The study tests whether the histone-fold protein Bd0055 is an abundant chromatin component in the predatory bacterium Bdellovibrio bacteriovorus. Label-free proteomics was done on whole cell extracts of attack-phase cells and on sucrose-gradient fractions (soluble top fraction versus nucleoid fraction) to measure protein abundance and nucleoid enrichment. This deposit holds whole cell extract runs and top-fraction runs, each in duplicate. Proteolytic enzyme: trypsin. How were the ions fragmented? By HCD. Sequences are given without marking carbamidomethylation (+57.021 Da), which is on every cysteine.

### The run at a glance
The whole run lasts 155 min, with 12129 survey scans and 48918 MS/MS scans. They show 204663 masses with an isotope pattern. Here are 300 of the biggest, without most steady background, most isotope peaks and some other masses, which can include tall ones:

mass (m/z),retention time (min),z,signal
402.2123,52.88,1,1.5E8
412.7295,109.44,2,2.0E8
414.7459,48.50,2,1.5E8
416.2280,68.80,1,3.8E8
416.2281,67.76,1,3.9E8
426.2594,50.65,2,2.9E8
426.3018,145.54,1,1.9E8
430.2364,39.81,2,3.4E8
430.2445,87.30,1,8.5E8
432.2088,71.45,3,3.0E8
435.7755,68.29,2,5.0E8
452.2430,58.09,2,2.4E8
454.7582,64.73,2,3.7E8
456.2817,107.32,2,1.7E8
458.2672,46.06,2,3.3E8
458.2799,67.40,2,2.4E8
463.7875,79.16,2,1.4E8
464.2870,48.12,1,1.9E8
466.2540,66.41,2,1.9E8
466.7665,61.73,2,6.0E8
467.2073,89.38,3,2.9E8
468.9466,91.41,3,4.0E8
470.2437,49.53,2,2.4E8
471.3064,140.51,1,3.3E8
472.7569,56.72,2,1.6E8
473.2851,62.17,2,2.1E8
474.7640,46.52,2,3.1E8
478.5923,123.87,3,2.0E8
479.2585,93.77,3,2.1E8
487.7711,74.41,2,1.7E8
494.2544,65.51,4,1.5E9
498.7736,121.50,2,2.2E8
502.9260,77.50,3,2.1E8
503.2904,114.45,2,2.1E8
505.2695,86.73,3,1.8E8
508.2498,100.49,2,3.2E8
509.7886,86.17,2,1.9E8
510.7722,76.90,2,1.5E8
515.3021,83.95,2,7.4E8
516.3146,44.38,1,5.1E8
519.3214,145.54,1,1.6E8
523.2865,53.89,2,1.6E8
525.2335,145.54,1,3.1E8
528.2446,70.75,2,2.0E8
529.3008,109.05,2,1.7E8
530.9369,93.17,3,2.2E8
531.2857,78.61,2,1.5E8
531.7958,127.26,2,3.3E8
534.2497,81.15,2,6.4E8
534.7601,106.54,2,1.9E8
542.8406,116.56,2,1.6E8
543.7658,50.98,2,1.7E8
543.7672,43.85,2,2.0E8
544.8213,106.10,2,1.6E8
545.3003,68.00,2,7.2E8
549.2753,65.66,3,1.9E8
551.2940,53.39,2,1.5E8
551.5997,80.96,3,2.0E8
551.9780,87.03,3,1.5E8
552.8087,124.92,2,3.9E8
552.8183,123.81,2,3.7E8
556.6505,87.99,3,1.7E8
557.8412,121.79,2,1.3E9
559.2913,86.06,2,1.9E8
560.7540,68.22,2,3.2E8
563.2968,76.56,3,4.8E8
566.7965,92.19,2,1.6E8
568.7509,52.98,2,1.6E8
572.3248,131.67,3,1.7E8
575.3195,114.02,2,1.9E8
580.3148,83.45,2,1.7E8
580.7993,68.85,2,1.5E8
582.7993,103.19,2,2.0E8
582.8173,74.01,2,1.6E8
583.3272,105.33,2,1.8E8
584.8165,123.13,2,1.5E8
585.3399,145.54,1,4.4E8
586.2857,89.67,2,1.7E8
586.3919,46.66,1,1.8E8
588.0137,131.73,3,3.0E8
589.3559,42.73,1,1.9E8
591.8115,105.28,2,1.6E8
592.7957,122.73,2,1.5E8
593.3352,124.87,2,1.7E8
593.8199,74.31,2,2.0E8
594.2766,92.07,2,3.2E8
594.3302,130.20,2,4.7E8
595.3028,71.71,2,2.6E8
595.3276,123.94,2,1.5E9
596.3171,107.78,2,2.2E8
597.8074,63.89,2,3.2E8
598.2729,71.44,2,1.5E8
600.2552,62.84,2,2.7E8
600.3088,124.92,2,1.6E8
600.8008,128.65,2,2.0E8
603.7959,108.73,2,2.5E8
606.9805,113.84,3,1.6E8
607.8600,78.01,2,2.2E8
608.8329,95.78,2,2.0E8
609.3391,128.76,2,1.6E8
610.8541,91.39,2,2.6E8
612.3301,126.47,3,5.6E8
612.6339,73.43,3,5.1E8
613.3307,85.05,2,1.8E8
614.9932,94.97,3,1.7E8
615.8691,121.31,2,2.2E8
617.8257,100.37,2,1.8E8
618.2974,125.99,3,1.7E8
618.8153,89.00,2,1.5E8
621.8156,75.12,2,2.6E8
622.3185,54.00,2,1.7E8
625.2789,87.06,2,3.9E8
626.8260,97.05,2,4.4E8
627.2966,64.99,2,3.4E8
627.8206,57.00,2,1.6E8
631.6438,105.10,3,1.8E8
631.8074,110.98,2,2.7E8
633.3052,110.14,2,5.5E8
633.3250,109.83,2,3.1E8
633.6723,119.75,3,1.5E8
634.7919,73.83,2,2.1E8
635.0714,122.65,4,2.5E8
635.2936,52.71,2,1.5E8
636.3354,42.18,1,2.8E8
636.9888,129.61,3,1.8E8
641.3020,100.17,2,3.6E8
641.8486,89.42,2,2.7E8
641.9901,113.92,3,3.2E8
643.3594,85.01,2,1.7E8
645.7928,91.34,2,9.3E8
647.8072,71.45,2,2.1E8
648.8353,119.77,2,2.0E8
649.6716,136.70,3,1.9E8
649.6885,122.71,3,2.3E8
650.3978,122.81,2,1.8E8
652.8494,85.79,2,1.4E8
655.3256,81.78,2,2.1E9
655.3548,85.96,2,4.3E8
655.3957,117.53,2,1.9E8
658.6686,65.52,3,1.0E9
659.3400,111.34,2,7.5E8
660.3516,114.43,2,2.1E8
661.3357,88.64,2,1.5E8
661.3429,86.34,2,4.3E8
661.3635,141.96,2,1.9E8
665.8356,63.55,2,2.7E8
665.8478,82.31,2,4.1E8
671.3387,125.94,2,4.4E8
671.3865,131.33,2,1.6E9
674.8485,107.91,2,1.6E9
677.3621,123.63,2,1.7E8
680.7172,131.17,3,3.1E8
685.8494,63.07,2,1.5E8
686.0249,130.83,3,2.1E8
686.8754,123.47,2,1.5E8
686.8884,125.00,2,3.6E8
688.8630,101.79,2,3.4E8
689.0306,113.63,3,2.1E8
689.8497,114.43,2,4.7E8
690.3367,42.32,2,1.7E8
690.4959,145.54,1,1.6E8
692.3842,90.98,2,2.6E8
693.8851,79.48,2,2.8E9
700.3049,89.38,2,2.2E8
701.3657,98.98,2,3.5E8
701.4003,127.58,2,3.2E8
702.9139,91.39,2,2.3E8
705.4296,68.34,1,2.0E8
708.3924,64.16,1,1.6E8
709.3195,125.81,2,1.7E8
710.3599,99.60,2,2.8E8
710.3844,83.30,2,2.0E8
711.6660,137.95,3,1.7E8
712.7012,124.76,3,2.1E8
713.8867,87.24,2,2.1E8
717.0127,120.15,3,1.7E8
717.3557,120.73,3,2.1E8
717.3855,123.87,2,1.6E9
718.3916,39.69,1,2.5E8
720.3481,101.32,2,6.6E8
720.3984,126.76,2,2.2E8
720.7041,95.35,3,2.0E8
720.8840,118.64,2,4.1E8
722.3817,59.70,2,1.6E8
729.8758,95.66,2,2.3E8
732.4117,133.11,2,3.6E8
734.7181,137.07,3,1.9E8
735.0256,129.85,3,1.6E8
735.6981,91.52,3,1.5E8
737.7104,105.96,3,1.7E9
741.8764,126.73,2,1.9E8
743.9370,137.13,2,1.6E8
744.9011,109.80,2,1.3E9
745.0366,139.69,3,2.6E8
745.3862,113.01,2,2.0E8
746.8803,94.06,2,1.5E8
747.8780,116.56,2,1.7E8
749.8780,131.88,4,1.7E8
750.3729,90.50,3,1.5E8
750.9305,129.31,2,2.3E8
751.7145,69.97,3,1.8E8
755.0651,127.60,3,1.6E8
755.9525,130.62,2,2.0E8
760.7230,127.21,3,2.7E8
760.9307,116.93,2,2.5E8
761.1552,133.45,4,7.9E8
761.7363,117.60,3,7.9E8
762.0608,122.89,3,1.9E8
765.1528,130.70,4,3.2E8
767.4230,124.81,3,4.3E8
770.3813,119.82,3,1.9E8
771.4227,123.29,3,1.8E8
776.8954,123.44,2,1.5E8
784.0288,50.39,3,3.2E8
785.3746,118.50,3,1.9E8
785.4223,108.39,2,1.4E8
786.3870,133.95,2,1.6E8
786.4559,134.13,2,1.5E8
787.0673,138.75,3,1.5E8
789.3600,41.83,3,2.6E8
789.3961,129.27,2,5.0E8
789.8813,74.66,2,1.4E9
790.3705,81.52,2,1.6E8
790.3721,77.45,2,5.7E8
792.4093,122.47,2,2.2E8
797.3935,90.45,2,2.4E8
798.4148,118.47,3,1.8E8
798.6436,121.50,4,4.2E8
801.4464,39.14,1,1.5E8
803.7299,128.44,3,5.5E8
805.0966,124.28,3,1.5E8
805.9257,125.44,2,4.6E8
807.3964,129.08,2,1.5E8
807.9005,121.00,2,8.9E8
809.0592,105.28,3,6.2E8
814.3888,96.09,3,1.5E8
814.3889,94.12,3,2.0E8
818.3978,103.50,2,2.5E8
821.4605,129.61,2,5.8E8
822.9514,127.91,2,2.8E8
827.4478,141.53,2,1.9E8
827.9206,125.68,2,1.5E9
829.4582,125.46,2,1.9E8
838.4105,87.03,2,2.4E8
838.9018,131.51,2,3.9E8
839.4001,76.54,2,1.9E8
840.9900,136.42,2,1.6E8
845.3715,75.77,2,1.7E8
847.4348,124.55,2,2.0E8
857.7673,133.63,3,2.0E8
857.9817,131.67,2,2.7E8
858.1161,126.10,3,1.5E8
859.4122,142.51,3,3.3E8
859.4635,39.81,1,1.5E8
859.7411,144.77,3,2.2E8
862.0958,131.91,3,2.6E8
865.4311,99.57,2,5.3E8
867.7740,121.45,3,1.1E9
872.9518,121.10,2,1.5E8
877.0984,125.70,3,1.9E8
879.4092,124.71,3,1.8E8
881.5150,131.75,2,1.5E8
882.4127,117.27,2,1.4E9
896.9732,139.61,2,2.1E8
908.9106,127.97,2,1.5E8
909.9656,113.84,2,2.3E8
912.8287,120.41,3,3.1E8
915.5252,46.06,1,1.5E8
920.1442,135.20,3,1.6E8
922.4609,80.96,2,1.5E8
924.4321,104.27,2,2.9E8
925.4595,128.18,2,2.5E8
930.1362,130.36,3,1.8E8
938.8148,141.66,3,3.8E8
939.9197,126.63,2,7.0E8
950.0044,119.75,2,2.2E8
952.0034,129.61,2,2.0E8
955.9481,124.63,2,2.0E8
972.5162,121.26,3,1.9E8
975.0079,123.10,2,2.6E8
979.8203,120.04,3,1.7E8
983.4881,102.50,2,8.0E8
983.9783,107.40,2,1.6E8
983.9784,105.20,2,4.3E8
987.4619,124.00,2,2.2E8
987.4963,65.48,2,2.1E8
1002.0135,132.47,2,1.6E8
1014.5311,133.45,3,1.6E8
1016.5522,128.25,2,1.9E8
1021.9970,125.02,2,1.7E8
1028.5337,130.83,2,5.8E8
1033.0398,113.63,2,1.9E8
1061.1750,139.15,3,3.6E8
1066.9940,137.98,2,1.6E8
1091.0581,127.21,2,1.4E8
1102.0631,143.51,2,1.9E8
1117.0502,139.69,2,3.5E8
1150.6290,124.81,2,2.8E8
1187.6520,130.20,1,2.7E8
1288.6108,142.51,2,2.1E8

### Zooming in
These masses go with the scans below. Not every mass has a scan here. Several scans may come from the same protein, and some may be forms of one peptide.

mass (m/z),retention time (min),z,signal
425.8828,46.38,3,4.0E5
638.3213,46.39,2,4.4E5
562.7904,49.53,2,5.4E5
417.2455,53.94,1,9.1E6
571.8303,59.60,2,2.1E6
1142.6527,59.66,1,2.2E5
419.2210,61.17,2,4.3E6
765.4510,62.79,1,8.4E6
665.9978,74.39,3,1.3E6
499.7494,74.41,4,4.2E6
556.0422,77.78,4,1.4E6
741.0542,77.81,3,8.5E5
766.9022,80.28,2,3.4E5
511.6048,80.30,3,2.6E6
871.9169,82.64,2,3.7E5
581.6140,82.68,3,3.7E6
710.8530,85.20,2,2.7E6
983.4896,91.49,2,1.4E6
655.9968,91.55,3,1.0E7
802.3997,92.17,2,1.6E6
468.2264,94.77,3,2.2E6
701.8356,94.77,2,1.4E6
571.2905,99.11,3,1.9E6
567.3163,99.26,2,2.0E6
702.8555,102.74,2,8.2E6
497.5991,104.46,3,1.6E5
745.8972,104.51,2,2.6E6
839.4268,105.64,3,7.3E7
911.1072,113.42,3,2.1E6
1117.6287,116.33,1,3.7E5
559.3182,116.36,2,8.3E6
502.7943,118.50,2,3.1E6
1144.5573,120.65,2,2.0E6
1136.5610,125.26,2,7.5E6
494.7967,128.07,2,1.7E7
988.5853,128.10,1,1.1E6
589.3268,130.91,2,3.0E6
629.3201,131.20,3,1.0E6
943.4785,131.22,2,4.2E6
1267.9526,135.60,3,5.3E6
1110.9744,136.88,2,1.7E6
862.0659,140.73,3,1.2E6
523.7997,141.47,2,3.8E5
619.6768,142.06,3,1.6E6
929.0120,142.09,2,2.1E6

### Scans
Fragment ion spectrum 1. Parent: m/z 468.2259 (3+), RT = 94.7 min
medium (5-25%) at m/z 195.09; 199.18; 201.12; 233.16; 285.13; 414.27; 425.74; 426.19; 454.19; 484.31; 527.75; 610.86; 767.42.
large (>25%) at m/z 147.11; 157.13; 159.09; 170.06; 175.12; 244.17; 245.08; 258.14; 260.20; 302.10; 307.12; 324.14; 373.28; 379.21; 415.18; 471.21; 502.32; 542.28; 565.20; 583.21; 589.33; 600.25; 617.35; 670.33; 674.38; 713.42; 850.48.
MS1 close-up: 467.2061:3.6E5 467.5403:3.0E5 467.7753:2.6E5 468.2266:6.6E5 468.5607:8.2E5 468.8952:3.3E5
Top hit: WHFEEGDEILK - 99%
Peak labels: 147.11 = y1 | 159.09 = immonium W | 260.20 = y2 | 302.10 = internal EGD | 324.14 = b2 | 373.28 = y3 | 415.18 = internal GDEI | 471.21 = b3 | 484.31 = y4-H2O | 502.32 = y4 | 600.25 = b4 | 617.35 = y5 | 674.38 = y6

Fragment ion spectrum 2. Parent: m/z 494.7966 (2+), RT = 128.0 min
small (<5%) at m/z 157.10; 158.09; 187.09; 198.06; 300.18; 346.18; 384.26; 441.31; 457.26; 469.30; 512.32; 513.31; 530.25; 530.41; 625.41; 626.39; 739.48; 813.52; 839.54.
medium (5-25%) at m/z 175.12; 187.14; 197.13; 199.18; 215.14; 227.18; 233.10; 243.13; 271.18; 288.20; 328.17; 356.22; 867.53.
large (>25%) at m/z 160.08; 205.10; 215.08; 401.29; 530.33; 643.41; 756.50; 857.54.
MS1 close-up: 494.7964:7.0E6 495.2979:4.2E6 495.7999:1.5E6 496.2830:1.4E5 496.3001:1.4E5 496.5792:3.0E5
Top hit: MTLLELIR - 99%
Peak labels: 158.09 = y1-NH3 | 175.12 = y1 | 187.14 = internal TL-CO | 197.13 = internal TL-H2O | 199.18 = internal LL-CO | 205.10 = a2 | 215.08 = b2-H2O | 215.14 = internal TL | 227.18 = internal LL | 233.10 = b2 | 243.13 = internal LE | 271.18 = y2-NH3 | 288.20 = y2 | 328.17 = b3-H2O | 346.18 = b3 | 356.22 = internal LLE | 384.26 = y3-NH3 | 401.29 = y3 | 457.26 = internal TLLE | 469.30 = internal LLEL | 512.32 = y4-H2O | 513.31 = y4-NH3 | 530.33 = y4 | 625.41 = y5-H2O | 626.39 = y5-NH3 | 643.41 = y5 | 756.50 = y6 | 839.54 = y7-H2O | 857.54 = y7

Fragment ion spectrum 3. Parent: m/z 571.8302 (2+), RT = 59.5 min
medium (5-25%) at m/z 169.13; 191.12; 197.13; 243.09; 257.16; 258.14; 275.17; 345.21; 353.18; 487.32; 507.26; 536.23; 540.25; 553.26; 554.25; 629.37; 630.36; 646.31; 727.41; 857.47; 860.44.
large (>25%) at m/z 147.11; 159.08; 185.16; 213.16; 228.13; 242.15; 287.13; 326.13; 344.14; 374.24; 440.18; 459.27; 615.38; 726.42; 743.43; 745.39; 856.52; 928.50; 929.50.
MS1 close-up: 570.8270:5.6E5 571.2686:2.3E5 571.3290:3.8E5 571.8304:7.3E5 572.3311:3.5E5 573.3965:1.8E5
Top hit: SAQLQGALVQK - 99%
Peak labels: 147.11 = y1 | 159.08 = b2 | 242.15 = internal GAL | 257.16 = y2-H2O | 258.14 = y2-NH3 | 275.17 = y2 | 287.13 = b3 | 374.24 = y3 | 487.32 = y4 | 615.38 = y6 | 726.42 = y7-NH3 | 743.43 = y7 | 856.52 = y8

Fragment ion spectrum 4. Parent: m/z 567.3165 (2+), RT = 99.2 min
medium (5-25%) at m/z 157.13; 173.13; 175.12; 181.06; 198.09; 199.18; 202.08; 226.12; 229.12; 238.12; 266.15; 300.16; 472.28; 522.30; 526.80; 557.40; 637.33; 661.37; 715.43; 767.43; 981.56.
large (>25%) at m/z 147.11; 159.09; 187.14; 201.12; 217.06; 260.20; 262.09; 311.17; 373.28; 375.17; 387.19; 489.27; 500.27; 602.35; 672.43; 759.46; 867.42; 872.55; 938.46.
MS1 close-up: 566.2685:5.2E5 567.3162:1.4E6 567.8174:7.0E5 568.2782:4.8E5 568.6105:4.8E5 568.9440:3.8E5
Top hit: M[+15.9949]NLSDAILIK - 99%
Peak labels: 147.11 = y1 | 173.13 = internal LS-CO | 198.09 = b2-CH4SO | 201.12 = internal LS | 260.20 = y2 | 262.09 = b2 | 300.16 = internal DAI | 311.17 = b3-CH4SO | 373.28 = y3 | 375.17 = b3 | 387.19 = internal LSDA | 557.40 = y5 | 672.43 = y6 | 759.46 = y7 | 872.55 = y8

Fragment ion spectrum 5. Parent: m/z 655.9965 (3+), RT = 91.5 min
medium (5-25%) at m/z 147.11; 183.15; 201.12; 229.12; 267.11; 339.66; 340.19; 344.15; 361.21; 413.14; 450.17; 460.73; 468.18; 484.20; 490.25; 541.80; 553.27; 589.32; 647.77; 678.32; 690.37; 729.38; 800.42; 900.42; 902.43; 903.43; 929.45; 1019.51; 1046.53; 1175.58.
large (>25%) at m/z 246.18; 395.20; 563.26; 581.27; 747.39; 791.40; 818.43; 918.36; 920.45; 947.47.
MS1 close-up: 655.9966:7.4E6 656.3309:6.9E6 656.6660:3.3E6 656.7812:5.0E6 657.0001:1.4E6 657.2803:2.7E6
Top hit: EHSNLPIEVEAGTVEDVK - 99%
Peak labels: 147.11 = y1 | 201.12 = internal TV | 229.12 = internal EV | 246.18 = y2 | 267.11 = b2 | 339.66 = b6^2 | 344.15 = internal VED | 361.21 = y3 | 450.17 = b4-H2O | 460.73 = b8^2 | 468.18 = b4 | 490.25 = y4 | 553.27 = a5 | 563.26 = b5-H2O | 581.27 = b5 | 589.32 = y5 | 678.32 = b6 | 690.37 = y6 | 729.38 = y7-H2O | 747.39 = y7 | 791.40 = b7 | 800.42 = y8-H2O | 818.43 = y8 | 902.43 = b8-H2O | 903.43 = b8-H2O iso1 | 920.45 = b8 | 929.45 = y9-H2O | 947.47 = y9 | 1019.51 = b9 | 1046.53 = y10 | 1175.58 = y11

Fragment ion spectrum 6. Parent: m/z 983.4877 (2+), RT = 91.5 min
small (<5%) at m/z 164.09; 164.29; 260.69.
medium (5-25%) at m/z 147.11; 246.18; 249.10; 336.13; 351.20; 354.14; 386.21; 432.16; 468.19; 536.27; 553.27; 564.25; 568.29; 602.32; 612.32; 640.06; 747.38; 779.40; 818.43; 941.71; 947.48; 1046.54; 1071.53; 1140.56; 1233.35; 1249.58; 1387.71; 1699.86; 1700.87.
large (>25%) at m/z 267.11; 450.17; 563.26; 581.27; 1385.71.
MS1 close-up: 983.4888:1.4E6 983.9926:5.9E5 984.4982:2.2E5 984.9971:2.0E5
The same neutral mass as scan 5, at another charge and at about the same time. The peaks in common include scan 5's b4, b5, y1, y2, y7, y8, y9 and y10.
Top hit: EHSNLPIEVEAGTVEDVK - 99%
Peak labels: 147.11 = y1 | 246.18 = y2 | 249.10 = b2-H2O | 267.11 = b2 | 336.13 = b3-H2O | 354.14 = b3 | 450.17 = b4-H2O | 468.19 = b4 | 553.27 = a5 | 563.26 = b5-H2O | 564.25 = b5-NH3 | 568.29 = internal PIEVE | 581.27 = b5 | 747.38 = y7 | 818.43 = y8 | 947.48 = y9 | 1046.54 = y10 | 1385.71 = y13 | 1699.86 = y16 | 1700.87 = y16 iso1

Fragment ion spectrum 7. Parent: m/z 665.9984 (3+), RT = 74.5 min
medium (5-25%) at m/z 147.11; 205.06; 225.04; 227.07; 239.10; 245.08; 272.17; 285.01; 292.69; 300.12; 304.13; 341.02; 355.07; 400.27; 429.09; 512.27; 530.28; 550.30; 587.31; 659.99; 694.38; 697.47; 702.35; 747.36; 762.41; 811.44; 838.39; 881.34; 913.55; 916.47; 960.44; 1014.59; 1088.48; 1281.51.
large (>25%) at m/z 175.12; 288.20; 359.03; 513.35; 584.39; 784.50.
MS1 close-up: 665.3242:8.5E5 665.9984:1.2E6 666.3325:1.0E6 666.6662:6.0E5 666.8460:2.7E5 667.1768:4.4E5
Top hit: EDMPHGDVTTESLALKPR - 99%
Peak labels: 175.12 = y1 | 227.07 = b2-H2O | 245.08 = b2 | 272.17 = y2 | 292.69 = y5^2 | 400.27 = y3 | 513.35 = y4 | 584.39 = y5 | 659.99 = prec-H2O^3 | 697.47 = y6 | 762.41 = y14^2 | 784.50 = y7 | 881.34 = b8 | 913.55 = y8 | 1014.59 = y9 | 1281.51 = b12-H2O

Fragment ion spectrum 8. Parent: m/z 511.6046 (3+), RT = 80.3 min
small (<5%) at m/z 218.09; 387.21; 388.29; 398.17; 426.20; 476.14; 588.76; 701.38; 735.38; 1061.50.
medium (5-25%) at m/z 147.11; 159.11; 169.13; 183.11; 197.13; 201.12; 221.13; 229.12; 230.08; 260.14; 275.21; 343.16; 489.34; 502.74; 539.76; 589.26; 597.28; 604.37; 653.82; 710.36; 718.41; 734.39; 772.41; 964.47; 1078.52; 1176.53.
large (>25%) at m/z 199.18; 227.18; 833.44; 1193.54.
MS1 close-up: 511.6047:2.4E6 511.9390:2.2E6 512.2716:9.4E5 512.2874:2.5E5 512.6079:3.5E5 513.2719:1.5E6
Top hit: ILLDNMDNDTLKK - 99%
Peak labels: 147.11 = y1 | 199.18 = a2 | 201.12 = internal LD-CO | 227.18 = b2 | 229.12 = internal LD | 230.08 = internal DN | 275.21 = y2 | 343.16 = internal LDN | 388.29 = y3 | 476.14 = internal DNMD | 489.34 = y4 | 539.76 = y9^2 | 588.76 = y10-NH3^2 | 597.28 = y10^2 | 604.37 = y5 | 653.82 = y11^2 | 701.38 = y6-NH3 | 710.36 = y12^2 | 718.41 = y6 | 833.44 = y7 | 964.47 = y8 | 1061.50 = y9-NH3 | 1078.52 = y9 | 1176.53 = y10-NH3 | 1193.54 = y10

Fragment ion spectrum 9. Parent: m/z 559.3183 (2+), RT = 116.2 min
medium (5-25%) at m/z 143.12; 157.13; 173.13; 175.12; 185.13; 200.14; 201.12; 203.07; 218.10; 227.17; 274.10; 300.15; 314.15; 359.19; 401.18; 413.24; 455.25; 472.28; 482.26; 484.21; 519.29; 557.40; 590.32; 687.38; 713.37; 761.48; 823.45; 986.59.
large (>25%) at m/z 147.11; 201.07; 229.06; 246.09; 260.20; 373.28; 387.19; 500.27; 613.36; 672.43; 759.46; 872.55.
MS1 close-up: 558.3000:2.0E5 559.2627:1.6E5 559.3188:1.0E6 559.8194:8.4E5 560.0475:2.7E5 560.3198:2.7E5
Compared with scan 4, the neutral mass is about 16.00 Da lighter. Shared peaks include that scan's y1, y2, y3, y5, y6, y7 and y8. Shifted by that mass: scan 4's b2 to 246.09.
Top hit: MNLSDAILIK - 99%
Peak labels: 147.11 = y1 | 157.13 = internal AI-CO | 173.13 = internal LS-CO | 185.13 = internal AI | 201.12 = internal LS | 203.07 = internal SD | 218.10 = a2 | 227.17 = internal IL | 229.06 = b2-NH3 | 246.09 = b2 | 260.20 = y2 | 274.10 = internal SDA | 300.15 = internal DAI | 373.28 = y3 | 387.19 = internal LSDA | 413.24 = internal DAIL | 557.40 = y5 | 672.43 = y6 | 759.46 = y7 | 872.55 = y8 | 986.59 = y9

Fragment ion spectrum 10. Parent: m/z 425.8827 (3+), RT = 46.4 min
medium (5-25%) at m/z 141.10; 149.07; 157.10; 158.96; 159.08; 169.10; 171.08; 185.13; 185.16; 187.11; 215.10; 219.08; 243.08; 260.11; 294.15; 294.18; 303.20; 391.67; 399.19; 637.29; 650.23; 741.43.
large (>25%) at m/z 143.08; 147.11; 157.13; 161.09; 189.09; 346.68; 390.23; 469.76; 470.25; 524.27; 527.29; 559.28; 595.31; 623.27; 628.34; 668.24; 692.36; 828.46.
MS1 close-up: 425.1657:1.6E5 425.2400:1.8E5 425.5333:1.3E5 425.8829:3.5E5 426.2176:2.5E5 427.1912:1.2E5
Top hit: STMQSLTHSGVK - 99%
Peak labels: 147.11 = y1 | 157.10 = internal GV | 161.09 = a2 | 171.08 = b2-H2O | 187.11 = y4-NH3^2 | 189.09 = b2 | 260.11 = internal MQ | 303.20 = y3 | 390.23 = y4 | 469.76 = y9-H2O^2 | 470.25 = y9-NH3^2 | 527.29 = y5 | 628.34 = y6 | 741.43 = y7 | 828.46 = y8

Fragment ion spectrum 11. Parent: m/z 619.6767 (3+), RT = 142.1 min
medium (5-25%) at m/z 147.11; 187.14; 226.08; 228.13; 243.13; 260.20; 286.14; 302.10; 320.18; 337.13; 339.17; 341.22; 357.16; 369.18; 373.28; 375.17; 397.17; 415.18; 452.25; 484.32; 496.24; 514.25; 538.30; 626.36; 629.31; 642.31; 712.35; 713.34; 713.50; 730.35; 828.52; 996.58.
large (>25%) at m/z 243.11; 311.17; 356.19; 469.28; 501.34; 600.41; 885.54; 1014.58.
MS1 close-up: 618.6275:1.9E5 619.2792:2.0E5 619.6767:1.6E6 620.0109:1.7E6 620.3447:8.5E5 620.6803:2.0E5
Top hit: NQIICTIEGDLVQILK - 99%
Peak labels: 147.11 = y1 | 187.14 = y3^2 | 226.08 = b2-NH3 | 228.13 = internal VQ | 243.11 = b2 | 243.13 = internal IE | 260.20 = y2 | 286.14 = internal GDL | 302.10 = internal EGD | 339.17 = b3-NH3 | 341.22 = internal LVQ | 356.19 = b3 | 357.16 = internal ICT-H2O | 373.28 = y3 | 375.17 = internal ICT | 415.18 = internal IEGD | 452.25 = b4-NH3 | 469.28 = b4 | 484.32 = y4-NH3 | 501.34 = y4 | 600.41 = y5 | 629.31 = b5 | 712.35 = b6-H2O | 713.50 = y6 | 730.35 = b6 | 828.52 = y7 | 885.54 = y8 | 996.58 = y9-H2O | 1014.58 = y9

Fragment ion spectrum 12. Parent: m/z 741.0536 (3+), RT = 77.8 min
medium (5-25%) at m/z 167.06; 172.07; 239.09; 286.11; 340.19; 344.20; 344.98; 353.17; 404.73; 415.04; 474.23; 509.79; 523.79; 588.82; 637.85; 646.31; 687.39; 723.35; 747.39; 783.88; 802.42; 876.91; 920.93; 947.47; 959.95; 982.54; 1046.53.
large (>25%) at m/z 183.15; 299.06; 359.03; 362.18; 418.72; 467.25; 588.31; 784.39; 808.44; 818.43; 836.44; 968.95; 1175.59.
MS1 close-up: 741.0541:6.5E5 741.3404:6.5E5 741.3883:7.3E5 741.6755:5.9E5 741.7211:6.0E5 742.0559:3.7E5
Against scan 5, the neutral mass is about 255.17 Da heavier. The peaks in common include that scan's y7, y8, y9, y10 and y11. Shifted by that mass, divided by the ion's charge: scan 5's b4 to 723.35 (b6 here), b5 to 836.44 (b7 here), b6^2 to 467.25 (b8^2 here), b8^2 to 588.31 (b10^2 here).
Top hit: VREHSNLPIEVEAGTVEDVK - 90%
Peak labels: 340.19 = internal PIE | 353.17 = b6-H2O^2 | 362.18 = b6^2 | 418.72 = b7^2 | 467.25 = b8^2 | 474.23 = y9^2 | 523.79 = b9^2 | 588.31 = b10^2 | 637.85 = b11^2 | 723.35 = b6 | 747.39 = y7 | 808.44 = a7 | 818.43 = y8 | 836.44 = b7 | 947.47 = y9 | 1046.53 = y10 | 1175.59 = y11

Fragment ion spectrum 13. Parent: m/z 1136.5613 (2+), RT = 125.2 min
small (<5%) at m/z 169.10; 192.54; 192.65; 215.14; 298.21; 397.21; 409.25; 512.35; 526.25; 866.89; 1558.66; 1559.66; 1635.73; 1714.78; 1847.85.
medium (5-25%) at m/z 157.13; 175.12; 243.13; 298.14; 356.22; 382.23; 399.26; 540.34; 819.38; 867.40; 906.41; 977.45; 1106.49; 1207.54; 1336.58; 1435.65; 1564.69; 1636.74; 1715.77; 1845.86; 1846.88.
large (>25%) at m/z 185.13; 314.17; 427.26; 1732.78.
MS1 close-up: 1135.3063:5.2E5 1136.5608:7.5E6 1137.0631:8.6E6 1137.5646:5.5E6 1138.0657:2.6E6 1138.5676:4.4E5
Top hit: ALEIIPAEVETEASGNMNLDR - 99%
Peak labels: 157.13 = a2 | 169.10 = internal PA | 175.12 = y1 | 185.13 = b2 | 215.14 = internal LE-CO | 243.13 = internal LE | 298.14 = internal PAE | 314.17 = b3 | 356.22 = internal LEI | 397.21 = internal PAEV | 399.26 = a4 | 409.25 = b4-H2O | 427.26 = b4 | 512.35 = a5 | 526.25 = internal PAEVE | 540.34 = b5 | 819.38 = y7 | 866.89 = y16^2 | 867.40 = y16^2 iso1 | 906.41 = y8 | 977.45 = y9 | 1106.49 = y10 | 1207.54 = y11 | 1336.58 = y12 | 1435.65 = y13 | 1564.69 = y14 | 1635.73 = y15 | 1636.74 = y15 iso1 | 1714.78 = y16-H2O | 1715.77 = y16-H2O iso1 | 1732.78 = y16 | 1845.86 = y17

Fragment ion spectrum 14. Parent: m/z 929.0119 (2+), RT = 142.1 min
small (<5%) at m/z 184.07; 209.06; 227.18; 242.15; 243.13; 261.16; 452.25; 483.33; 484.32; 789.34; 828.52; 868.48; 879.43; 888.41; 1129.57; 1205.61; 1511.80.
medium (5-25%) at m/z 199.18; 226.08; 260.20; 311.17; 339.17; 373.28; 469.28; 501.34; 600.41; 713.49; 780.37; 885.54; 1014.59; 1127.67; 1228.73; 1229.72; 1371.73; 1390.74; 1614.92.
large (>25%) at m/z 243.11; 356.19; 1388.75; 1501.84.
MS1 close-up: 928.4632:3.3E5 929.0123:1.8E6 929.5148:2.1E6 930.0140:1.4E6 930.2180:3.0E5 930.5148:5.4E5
The same neutral mass as scan 11, at another charge and at about the same time. Shared peaks include that scan's y2, y3, y4, y5, y6, y7, y8 and y9.
Top hit: NQIICTIEGDLVQILK - 99%
Peak labels: 199.18 = internal II-CO | 226.08 = b2-NH3 | 227.18 = internal II | 242.15 = internal QI | 243.11 = b2 | 260.20 = y2 | 339.17 = b3-NH3 | 356.19 = b3 | 373.28 = y3 | 452.25 = b4-NH3 | 469.28 = b4 | 484.32 = y4-NH3 | 501.34 = y4 | 600.41 = y5 | 713.49 = y6 | 828.52 = y7 | 885.54 = y8 | 1014.59 = y9 | 1127.67 = y10 | 1371.73 = y12-NH3 | 1388.75 = y12 | 1501.84 = y13 | 1614.92 = y14

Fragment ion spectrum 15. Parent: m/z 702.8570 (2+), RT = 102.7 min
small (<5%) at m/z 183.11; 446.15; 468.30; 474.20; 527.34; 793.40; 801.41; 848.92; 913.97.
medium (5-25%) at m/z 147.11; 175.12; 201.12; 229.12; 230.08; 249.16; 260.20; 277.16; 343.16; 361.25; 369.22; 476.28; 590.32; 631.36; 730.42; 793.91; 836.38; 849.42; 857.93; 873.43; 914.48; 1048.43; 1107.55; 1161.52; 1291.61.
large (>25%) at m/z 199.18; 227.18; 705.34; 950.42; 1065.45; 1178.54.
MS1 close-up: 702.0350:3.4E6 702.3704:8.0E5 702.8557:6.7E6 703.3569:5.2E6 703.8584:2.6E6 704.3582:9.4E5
Relative to scan 8, the neutral mass is about 128.09 Da lighter. Shared peaks include scan 8's b2 and y1. Moved by the same mass: scan 8's y3 to 260.20 (y2 here), y4 to 361.25 (y3 here), y5 to 476.28 (y4 here), y6 to 590.32 (y5 here), y7 to 705.34 (y6 here).
Top hit: ILLDNMDNDTLK - 99%
Peak labels: 147.11 = y1 | 199.18 = a2 | 201.12 = internal LD-CO | 227.18 = b2 | 229.12 = internal LD | 230.08 = internal DN | 260.20 = y2 | 343.16 = internal LDN | 361.25 = y3 | 446.15 = internal DNDT | 474.20 = internal LDNM | 476.28 = y4 | 590.32 = y5 | 705.34 = y6 | 836.38 = y7 | 950.42 = y8 | 1048.43 = y9-NH3 | 1065.45 = y9 | 1161.52 = y10-NH3 | 1178.54 = y10 | 1291.61 = y11

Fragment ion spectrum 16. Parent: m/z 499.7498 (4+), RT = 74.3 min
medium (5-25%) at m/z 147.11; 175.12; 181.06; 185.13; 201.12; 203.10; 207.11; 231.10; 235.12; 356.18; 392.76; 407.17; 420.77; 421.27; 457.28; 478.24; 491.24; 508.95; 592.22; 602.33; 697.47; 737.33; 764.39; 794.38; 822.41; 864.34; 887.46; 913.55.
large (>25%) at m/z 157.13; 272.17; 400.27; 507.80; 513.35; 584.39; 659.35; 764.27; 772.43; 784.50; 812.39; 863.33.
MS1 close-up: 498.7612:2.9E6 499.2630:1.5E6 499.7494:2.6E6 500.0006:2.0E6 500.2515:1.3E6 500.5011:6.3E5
The same neutral mass as scan 7, at another charge and at about the same time. Recurring here: scan 7's y1, y2, y3, y4, y5, y6, y7 and y8.
Top hit: EDMPHGDVTTESLALKPR - 99%
Peak labels: 157.13 = internal LA-CO | 175.12 = y1 | 185.13 = internal LA | 201.12 = internal VT | 203.10 = internal TT | 231.10 = internal TE | 235.12 = internal PH | 272.17 = y2 | 392.76 = y7^2 | 400.27 = y3 | 407.17 = internal PHGD | 457.28 = y8^2 | 507.80 = y9^2 | 513.35 = y4 | 584.39 = y5 | 592.22 = b5-H2O | 697.47 = y6 | 764.27 = b7-H2O | 784.50 = y7 | 863.33 = b8-H2O | 913.55 = y8

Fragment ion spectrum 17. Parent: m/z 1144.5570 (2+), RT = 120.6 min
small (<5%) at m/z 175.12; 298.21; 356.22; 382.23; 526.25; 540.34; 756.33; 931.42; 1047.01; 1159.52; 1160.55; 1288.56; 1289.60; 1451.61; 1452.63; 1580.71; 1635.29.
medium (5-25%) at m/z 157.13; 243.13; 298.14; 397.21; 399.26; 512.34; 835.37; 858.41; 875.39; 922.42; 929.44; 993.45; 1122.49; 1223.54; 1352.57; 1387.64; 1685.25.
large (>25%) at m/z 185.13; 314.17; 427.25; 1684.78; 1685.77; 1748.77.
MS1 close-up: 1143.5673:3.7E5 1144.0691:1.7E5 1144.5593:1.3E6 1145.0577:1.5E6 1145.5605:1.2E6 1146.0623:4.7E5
Compared with scan 13, this peptide measures about 15.99 Da heavier. Recurring here: that scan's b2, b3, b4, b5 and y1. Shifted by that mass: scan 13's y7 to 835.37, y8 to 922.42, y9 to 993.45, y10 to 1122.49, y11 to 1223.54.
Top hit: ALEIIPAEVETEASGNM[+15.9949]NLDR - 99%
Peak labels: 157.13 = a2 | 175.12 = y1 | 185.13 = b2 | 243.13 = internal LE | 298.14 = internal PAE | 314.17 = b3 | 356.22 = internal LEI | 397.21 = internal PAEV | 399.26 = a4 | 427.25 = b4 | 512.34 = a5 | 526.25 = internal PAEVE | 540.34 = b5 | 835.37 = y7 | 858.41 = y8-CH4SO | 922.42 = y8 | 929.44 = y9-CH4SO | 931.42 = y17^2 | 993.45 = y9 | 1122.49 = y10 | 1223.54 = y11 | 1352.57 = y12 | 1387.64 = y13-CH4SO | 1580.71 = y14 | 1684.78 = y16-CH4SO | 1685.77 = y16-CH4SO iso1 | 1748.77 = y16

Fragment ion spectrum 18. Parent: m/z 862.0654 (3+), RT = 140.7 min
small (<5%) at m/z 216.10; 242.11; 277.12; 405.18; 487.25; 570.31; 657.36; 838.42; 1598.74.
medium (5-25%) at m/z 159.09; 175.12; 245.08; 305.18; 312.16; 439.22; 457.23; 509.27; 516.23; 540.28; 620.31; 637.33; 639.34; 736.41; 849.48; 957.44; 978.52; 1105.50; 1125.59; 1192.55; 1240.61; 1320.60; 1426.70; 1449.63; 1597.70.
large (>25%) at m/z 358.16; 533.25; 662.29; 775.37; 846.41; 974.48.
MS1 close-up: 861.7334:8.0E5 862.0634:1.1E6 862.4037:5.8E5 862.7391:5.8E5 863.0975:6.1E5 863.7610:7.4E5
Top hit: EDIVLSGAMAFEQSMQALEPTCR isolated at M+1 - 95%
Peak labels: 175.12 = y1 | 216.10 = internal QS | 245.08 = b2 | 277.12 = internal FE | 358.16 = b3 | 405.18 = internal FEQ | 439.22 = b4-H2O | 457.23 = b4 | 516.23 = y4-NH3 | 533.25 = y4 | 570.31 = b5 | 662.29 = y5 | 775.37 = y6 | 846.41 = y7 | 957.44 = y8-NH3 | 974.48 = y8 | 1105.50 = y9 | 1192.55 = y10 | 1320.60 = y11 | 1449.63 = y12

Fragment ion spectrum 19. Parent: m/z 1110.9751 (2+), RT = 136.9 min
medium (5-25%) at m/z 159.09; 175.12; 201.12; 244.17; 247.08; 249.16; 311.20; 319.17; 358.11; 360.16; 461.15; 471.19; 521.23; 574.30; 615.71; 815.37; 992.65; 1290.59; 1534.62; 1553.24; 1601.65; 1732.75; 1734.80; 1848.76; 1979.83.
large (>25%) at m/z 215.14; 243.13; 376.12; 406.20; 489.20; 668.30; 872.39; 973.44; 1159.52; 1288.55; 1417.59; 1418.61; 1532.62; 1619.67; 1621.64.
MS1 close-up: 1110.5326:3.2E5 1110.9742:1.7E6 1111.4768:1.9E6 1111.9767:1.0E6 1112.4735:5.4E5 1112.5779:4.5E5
Top hit: LEMDLSDEEWTGFFDSGSR - 99%
Peak labels: 159.09 = immonium W | 175.12 = y1 | 201.12 = internal LS | 215.14 = a2 | 243.13 = b2 | 247.08 = internal MD | 319.17 = y3 | 358.11 = internal EMD-H2O | 360.16 = internal MDL | 376.12 = internal EMD | 406.20 = y4 | 461.15 = internal SDEE | 471.19 = b4-H2O | 489.20 = b4 | 521.23 = y5 | 668.30 = y6 | 815.37 = y7 | 872.39 = y8 | 973.44 = y9 | 1159.52 = y10 | 1288.55 = y11 | 1417.59 = y12 | 1532.62 = y13 | 1601.65 = y14-H2O | 1619.67 = y14 | 1732.75 = y15

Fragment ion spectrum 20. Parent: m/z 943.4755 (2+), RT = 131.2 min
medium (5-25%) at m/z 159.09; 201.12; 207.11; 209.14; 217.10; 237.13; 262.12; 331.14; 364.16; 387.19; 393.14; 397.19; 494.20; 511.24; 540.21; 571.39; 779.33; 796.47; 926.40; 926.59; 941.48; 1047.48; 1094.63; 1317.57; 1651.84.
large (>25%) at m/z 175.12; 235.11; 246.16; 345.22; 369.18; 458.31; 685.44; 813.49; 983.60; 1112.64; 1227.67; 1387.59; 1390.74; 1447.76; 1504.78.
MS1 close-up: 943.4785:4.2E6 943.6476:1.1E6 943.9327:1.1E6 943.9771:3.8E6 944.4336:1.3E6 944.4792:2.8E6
Top hit: FSFGGYDEGIQNILVAR - 99%
Peak labels: 175.12 = y1 | 207.11 = a2 | 217.10 = b2-H2O | 235.11 = b2 | 246.16 = y2 | 262.12 = internal FGG | 345.22 = y3 | 364.16 = b3-H2O | 393.14 = internal GGYD | 458.31 = y4 | 571.39 = y5 | 685.44 = y6 | 796.47 = y7-NH3 | 813.49 = y7 | 926.59 = y8 | 983.60 = y9 | 1094.63 = y10-H2O | 1112.64 = y10 | 1227.67 = y11 | 1390.74 = y12 | 1447.76 = y13 | 1504.78 = y14 | 1651.84 = y15
Probable second peptide in the scan: ADLSIAENFFHMCFGK [z=2] - 387.19 = b4 | 511.24 = y4 | 779.33 = y6 | 926.40 = y7 | 1387.59 = y11

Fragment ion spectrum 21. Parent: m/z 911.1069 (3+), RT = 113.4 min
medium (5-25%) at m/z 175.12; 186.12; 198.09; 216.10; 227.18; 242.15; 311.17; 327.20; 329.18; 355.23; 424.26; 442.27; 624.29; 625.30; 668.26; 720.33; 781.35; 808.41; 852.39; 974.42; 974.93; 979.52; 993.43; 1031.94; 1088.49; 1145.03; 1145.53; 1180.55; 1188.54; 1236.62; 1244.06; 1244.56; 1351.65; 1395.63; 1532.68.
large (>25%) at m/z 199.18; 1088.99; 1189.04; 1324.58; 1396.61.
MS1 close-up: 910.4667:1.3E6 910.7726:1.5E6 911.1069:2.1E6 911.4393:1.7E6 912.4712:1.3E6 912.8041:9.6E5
Top hit: ILQSILDANTEHAPAYGTDEWTER isolated at M+1 - 99%
Peak labels: 175.12 = y1 | 198.09 = internal QS-H2O | 199.18 = a2 | 216.10 = internal QS | 227.18 = b2 | 242.15 = internal LQ | 311.17 = internal LQS-H2O | 329.18 = internal LQS | 355.23 = b3 | 424.26 = b4-H2O | 442.27 = b4 | 720.33 = y5 | 974.42 = y17^2 | 993.43 = y8 | 1031.94 = y18^2 | 1088.49 = y19^2 | 1088.99 = y19^2 iso1 | 1145.03 = y20^2 | 1145.53 = y20^2 iso1 | 1188.54 = y21^2 | 1189.04 = y21^2 iso1 | 1244.06 = y22-NH3^2 | 1244.56 = y22-NH3^2 iso1 | 1324.58 = y11 | 1395.63 = y12 | 1532.68 = y13

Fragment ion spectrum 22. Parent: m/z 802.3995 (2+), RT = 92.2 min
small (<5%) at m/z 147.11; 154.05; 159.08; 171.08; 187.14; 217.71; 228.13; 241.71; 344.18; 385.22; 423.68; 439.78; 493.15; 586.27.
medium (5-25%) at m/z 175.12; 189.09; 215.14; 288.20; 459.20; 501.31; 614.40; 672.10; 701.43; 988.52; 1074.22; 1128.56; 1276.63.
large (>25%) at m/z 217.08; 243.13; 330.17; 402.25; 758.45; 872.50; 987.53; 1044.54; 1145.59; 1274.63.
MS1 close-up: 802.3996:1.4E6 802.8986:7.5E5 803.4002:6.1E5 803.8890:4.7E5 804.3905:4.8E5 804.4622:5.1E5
Top hit: SELETGDNGSLVNLR - 99%
Peak labels: 159.08 = internal TG | 175.12 = y1 | 189.09 = a2 | 215.14 = internal EL-CO | 217.08 = b2 | 228.13 = internal NL | 243.13 = internal EL | 288.20 = y2 | 330.17 = b3 | 385.22 = y3-NH3 | 402.25 = y3 | 459.20 = b4 | 501.31 = y4 | 614.40 = y5 | 701.43 = y6 | 758.45 = y7 | 872.50 = y8 | 987.53 = y9 | 1044.54 = y10 | 1128.56 = y11-NH3 | 1145.59 = y11 | 1274.63 = y12

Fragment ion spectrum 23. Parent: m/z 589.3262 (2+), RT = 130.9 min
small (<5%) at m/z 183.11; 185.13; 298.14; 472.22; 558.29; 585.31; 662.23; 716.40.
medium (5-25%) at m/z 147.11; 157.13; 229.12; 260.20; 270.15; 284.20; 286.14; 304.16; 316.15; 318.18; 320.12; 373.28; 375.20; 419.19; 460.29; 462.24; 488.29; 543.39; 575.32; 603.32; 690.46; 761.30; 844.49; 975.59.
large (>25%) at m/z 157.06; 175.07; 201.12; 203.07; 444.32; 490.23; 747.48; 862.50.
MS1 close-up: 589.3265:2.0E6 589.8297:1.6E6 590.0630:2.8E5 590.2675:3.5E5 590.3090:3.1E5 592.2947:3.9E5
Top hit: SDIDGFVALLK - 99%
Peak labels: 147.11 = y1 | 157.13 = internal AL-CO | 175.07 = a2 | 185.13 = internal AL | 201.12 = internal DI-CO | 203.07 = b2 | 229.12 = internal DI | 260.20 = y2 | 284.20 = internal VAL | 286.14 = internal IDG | 298.14 = b3-H2O | 304.16 = internal GFV | 316.15 = b3 | 318.18 = internal FVA | 320.12 = internal DGF | 373.28 = y3 | 375.20 = internal GFVA | 419.19 = internal DGFV | 444.32 = y4 | 543.39 = y5 | 690.46 = y6 | 747.48 = y7 | 844.49 = y8-H2O | 862.50 = y8 | 975.59 = y9

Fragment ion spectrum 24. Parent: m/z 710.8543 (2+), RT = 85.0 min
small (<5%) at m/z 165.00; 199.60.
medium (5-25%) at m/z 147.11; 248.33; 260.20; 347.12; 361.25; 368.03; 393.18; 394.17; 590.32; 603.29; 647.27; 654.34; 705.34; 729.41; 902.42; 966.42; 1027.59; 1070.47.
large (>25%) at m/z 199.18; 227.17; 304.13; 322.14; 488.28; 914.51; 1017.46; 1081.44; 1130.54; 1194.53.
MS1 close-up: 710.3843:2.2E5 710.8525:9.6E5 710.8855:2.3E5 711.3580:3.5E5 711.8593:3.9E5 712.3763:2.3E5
Compared with scan 15, this peptide measures about 15.99 Da heavier. Shared peaks include scan 15's b2, y1, y2, y3, y5 and y6. Moved by the same mass: scan 15's y8 to 966.42, y9 to 1081.44, y10 to 1194.53.
Top hit: ILLDNM[+15.9949]DNDTLK - 99%
Peak labels: 147.11 = y1 | 199.18 = a2 | 227.17 = b2 | 260.20 = y2 | 361.25 = y3 | 590.32 = y5 | 705.34 = y6 | 902.42 = y8-CH4SO | 966.42 = y8 | 1017.46 = y9-CH4SO | 1081.44 = y9 | 1130.54 = y10-CH4SO | 1194.53 = y10
Probable second peptide in the scan: ASYAIGQQIGGNLK [z=2] - 322.14 = b3 | 393.18 = b4 | 488.28 = y5 | 914.51 = y9 | 1027.59 = y10

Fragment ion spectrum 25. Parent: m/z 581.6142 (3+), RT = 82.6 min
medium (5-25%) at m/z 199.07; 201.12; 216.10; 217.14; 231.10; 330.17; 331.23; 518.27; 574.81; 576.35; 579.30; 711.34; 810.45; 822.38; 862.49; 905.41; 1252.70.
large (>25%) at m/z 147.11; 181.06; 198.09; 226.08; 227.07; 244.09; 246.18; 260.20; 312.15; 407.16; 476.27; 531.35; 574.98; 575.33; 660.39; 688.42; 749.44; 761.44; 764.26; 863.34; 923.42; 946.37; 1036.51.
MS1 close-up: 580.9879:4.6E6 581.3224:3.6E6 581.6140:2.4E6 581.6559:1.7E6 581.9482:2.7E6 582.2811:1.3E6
Compared with scan 16, this peptide measures about 253.15 Da lighter. Moved by the same mass: scan 16's y3 to 147.11 (y1 here), y4 to 260.20 (y2 here), y5 to 331.23 (y3 here), y7 to 531.35 (y5 here), y8 to 660.39 (y6 here).
Top hit: EDMPHGDVTTESLALK - 90%
Peak labels: 147.11 = y1 | 227.07 = b2-H2O | 260.20 = y2 | 312.15 = internal ESL-H2O | 330.17 = internal ESL | 331.23 = y3 | 407.16 = internal PHGD | 531.35 = y5 | 660.39 = y6 | 761.44 = y7 | 764.26 = b7-H2O | 862.49 = y8 | 863.34 = b8-H2O

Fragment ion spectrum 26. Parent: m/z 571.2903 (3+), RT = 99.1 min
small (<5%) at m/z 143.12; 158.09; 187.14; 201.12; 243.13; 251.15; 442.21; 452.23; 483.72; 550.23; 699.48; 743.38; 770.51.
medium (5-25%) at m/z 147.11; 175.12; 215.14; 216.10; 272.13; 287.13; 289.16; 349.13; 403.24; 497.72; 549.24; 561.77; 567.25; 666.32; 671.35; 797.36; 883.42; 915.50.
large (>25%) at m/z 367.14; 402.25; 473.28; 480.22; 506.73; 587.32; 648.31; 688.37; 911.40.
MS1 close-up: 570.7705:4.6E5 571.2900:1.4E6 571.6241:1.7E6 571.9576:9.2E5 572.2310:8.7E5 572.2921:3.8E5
Top hit: DNHISVMGGITNAINR - 99%
Peak labels: 158.09 = y1-NH3 | 175.12 = y1 | 187.14 = internal IT-CO | 201.12 = internal IS | 215.14 = internal IT | 216.10 = internal TN | 251.15 = internal HI | 272.13 = y2-NH3 | 287.13 = internal TNA | 289.16 = y2 | 349.13 = b3-H2O | 367.14 = b3 | 402.25 = y3 | 452.23 = a4 | 473.28 = y4 | 480.22 = b4 | 549.24 = b5-H2O | 550.23 = b5-NH3 | 567.25 = b5 | 587.32 = y5 | 648.31 = b6-H2O | 666.32 = b6 | 671.35 = y6-NH3 | 688.37 = y6 | 797.36 = b7 | 911.40 = b9 | 915.50 = y9

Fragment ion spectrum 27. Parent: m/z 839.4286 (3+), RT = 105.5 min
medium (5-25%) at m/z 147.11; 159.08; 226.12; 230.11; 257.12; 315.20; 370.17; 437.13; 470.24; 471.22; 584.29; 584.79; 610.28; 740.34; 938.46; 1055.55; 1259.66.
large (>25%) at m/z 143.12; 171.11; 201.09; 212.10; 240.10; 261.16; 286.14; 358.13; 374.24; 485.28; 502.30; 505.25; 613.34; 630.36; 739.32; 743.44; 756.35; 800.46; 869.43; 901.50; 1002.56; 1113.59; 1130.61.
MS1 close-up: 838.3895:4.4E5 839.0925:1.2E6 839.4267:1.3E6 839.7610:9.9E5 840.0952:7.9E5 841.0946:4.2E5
Top hit: no peptide assigned

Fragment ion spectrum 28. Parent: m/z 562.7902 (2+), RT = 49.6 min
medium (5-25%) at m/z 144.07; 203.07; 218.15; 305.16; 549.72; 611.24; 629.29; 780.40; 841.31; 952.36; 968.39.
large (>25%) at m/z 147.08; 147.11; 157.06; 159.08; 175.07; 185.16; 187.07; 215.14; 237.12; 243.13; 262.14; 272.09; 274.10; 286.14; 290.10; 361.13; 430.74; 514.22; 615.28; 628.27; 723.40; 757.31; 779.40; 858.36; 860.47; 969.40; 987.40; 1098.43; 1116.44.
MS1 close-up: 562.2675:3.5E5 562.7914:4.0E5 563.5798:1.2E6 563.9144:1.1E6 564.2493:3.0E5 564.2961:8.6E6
Top hit: TYHGGLSYVK - 55%; alternatively something unlisted - 45%
Peak labels: 147.11 = y1 | 237.12 = a2 | 430.74 = y8^2 | 723.40 = y7 | 860.47 = y8

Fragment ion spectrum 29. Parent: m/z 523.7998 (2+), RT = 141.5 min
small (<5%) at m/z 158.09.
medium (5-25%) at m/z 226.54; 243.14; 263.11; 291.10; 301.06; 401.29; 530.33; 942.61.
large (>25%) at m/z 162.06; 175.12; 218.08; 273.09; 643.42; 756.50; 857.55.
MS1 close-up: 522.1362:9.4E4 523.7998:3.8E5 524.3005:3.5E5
Against scan 2, this peptide measures about 58.01 Da heavier. Recurring here: scan 2's y1, y3, y4, y5, y6 and y7. Moved by the same mass: scan 2's b2 to 291.10.
Top hit: [+42.0106]-M[+15.9949]TLLELIR - 99%
Peak labels: 158.09 = y1-NH3 | 162.06 = a1 | 175.12 = y1 | 243.14 = internal LE | 263.11 = a2 | 273.09 = b2-H2O | 291.10 = b2 | 401.29 = y3 | 530.33 = y4 | 643.42 = y5 | 756.50 = y6 | 857.55 = y7

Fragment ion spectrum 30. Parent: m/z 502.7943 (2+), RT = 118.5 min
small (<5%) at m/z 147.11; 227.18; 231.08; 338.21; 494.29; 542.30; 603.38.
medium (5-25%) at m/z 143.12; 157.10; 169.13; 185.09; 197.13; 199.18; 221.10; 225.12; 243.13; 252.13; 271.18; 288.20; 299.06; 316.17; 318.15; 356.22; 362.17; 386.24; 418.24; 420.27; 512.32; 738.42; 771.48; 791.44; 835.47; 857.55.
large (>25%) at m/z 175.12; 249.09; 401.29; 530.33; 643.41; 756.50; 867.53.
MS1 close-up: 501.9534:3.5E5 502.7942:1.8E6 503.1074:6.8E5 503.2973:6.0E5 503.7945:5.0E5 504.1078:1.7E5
Against scan 2, the neutral mass is about 16.00 Da heavier. Shared peaks include that scan's y1, y2, y3, y4, y5, y6 and y7. Shifted by that mass: that scan's b2 to 249.09, b3 to 362.17.
Top hit: M[+15.9949]TLLELIR - 99%
Peak labels: 175.12 = y1 | 185.09 = b2-CH4SO | 199.18 = internal LL-CO | 221.10 = a2 | 225.12 = internal LE-H2O | 227.18 = internal LL | 231.08 = b2-H2O | 243.13 = internal LE | 249.09 = b2 | 271.18 = y2-NH3 | 288.20 = y2 | 338.21 = internal LLE-H2O | 356.22 = internal LLE | 362.17 = b3 | 401.29 = y3 | 420.27 = y7-H2O^2 | 512.32 = y4-H2O | 530.33 = y4 | 643.41 = y5 | 756.50 = y6 | 857.55 = y7

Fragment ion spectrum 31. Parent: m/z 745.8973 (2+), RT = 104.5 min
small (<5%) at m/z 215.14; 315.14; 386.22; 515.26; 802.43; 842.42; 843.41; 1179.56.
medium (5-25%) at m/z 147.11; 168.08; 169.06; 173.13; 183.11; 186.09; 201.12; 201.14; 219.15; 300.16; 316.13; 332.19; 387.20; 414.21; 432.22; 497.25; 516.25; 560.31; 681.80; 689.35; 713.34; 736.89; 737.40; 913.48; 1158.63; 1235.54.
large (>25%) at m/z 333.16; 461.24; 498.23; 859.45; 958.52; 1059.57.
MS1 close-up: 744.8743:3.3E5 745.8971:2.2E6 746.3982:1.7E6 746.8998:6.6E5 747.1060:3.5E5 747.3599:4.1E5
Top hit: QGFVTVGLEVENAK - 99%
Peak labels: 147.11 = y1 | 168.08 = b2-H2O | 169.06 = b2-NH3 | 186.09 = b2 | 201.12 = y2-NH3 | 300.16 = internal GLE | 315.14 = b3-H2O | 316.13 = b3-NH3 | 332.19 = y3 | 333.16 = b3 | 414.21 = b4-H2O | 432.22 = b4 | 461.24 = y4 | 515.26 = b5-H2O | 516.25 = b5-NH3 | 560.31 = y5 | 689.35 = b7 | 736.89 = prec-H2O^2 | 802.43 = y7 | 842.42 = y8-NH3 | 859.45 = y8 | 913.48 = b9-H2O | 958.52 = y9 | 1059.57 = y10 | 1158.63 = y11

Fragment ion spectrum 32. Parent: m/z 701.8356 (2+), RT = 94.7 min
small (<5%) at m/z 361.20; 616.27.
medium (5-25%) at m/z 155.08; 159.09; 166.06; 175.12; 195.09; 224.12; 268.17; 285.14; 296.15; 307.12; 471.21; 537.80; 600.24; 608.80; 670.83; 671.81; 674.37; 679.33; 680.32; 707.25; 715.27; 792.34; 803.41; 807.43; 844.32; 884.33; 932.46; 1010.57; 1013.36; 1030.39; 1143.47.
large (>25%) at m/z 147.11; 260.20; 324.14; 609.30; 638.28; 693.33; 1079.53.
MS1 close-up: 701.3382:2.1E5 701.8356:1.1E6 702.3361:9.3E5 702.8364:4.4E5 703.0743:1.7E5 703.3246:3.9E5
Same neutral mass as scan 1, at another charge and at about the same time. The peaks in common include that scan's b2, b3, y1, y2 and y6.
Top hit: WHFEEGDEILK - 99%
Peak labels: 147.11 = y1 | 159.09 = immonium W | 260.20 = y2 | 285.14 = internal HF | 296.15 = a2 | 324.14 = b2 | 471.21 = b3 | 608.80 = y10^2 | 609.30 = y10^2 iso1 | 674.37 = y6 | 803.41 = y7 | 932.46 = y8 | 1030.39 = b8 | 1079.53 = y9 | 1143.47 = b9

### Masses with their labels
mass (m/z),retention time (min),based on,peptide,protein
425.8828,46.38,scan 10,STMQSLTHSGVK,Uncharacterized protein (Q6MPX1)
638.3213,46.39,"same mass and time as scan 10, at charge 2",STMQSLTHSGVK,Uncharacterized protein (Q6MPX1)
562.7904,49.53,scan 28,TYHGGLSYVK (uncertain),"Uncharacterized protein (Q6MPX1), if the peptide is right"
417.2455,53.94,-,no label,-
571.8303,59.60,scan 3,SAQLQGALVQK,Uncharacterized protein (Q6MPX1)
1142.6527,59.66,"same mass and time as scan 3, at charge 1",SAQLQGALVQK,Uncharacterized protein (Q6MPX1)
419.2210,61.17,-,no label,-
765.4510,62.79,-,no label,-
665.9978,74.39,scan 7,EDMPHGDVTTESLALKPR,nadC
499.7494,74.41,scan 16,EDMPHGDVTTESLALKPR,nadC
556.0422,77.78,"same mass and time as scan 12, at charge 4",VREHSNLPIEVEAGTVEDVK,nadC
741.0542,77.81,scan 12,VREHSNLPIEVEAGTVEDVK,nadC
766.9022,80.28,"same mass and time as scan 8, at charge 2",ILLDNMDNDTLKK,nadC
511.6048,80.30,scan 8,ILLDNMDNDTLKK,nadC
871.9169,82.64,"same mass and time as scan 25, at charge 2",EDMPHGDVTTESLALK,nadC
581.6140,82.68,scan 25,EDMPHGDVTTESLALK,nadC
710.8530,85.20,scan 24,ILLDNM[+15.9949]DNDTLK,nadC
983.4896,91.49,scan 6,EHSNLPIEVEAGTVEDVK,nadC
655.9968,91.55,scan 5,EHSNLPIEVEAGTVEDVK,nadC
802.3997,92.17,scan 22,SELETGDNGSLVNLR,Uncharacterized protein (Q6MPX1)
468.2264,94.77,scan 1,WHFEEGDEILK,nadC
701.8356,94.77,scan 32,WHFEEGDEILK,nadC
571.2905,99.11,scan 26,DNHISVMGGITNAINR,nadC
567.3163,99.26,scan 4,M[+15.9949]NLSDAILIK,nadC
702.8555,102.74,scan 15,ILLDNMDNDTLK,nadC
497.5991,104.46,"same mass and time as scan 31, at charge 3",QGFVTVGLEVENAK,Uncharacterized protein (Q6MPX1)
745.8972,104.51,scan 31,QGFVTVGLEVENAK,Uncharacterized protein (Q6MPX1)
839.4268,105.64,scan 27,no label,-
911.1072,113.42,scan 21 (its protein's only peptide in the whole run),ILQSILDANTEHAPAYGTDEWTER isolated at M+1,lta (rests on one peptide)
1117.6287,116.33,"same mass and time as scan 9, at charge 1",MNLSDAILIK,nadC
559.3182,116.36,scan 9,MNLSDAILIK,nadC
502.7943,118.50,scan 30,M[+15.9949]TLLELIR,nadC
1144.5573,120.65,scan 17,ALEIIPAEVETEASGNM[+15.9949]NLDR,nadC
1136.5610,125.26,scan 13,ALEIIPAEVETEASGNMNLDR,nadC
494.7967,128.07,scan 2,MTLLELIR,nadC
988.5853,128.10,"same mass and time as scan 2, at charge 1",MTLLELIR,nadC
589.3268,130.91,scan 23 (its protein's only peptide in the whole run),SDIDGFVALLK,lta (rests on one peptide)
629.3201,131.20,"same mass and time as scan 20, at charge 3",FSFGGYDEGIQNILVAR,Uncharacterized protein (Q6MPX1)
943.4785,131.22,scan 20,FSFGGYDEGIQNILVAR,Uncharacterized protein (Q6MPX1)
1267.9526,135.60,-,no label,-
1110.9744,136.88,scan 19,LEMDLSDEEWTGFFDSGSR,Uncharacterized protein (Q6MPX1)
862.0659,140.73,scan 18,EDIVLSGAMAFEQSMQALEPTCR isolated at M+1,nadC
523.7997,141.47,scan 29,[+42.0106]-M[+15.9949]TLLELIR,nadC
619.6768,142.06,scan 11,NQIICTIEGDLVQILK,nadC
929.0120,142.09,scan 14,NQIICTIEGDLVQILK,nadC

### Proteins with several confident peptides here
- Scans 1, 2, 4, 5, 6, 7, 8, 9, 11, 12, 13, 14, 15, 16, 17, 18, 24, 25, 26, 29, 30 and 32: 13 peptides of Probable nicotinate-nucleotide pyrophosphorylase [carboxylating] (nadC, Q6MJL3). These scans cover residues 1-8, 13-30, 40-62, 65-91, 152-197 and 207-240 of its 274 residues.
- Scans 3, 10, 19, 20, 22 and 31: 6 peptides of Uncharacterized protein (Bd0718, Q6MPX1). These scans cover residues 106-116, 123-137, 230-246, 306-317, 474-492 and 504-517 of its 578 residues. Scan 28 may belong here too.
- Scans 21 and 23: 2 peptides of Low specificity L-threonine aldolase protein (lta, Q6MM36). These scans cover residues 17-40 and 327-337 of its 341 residues.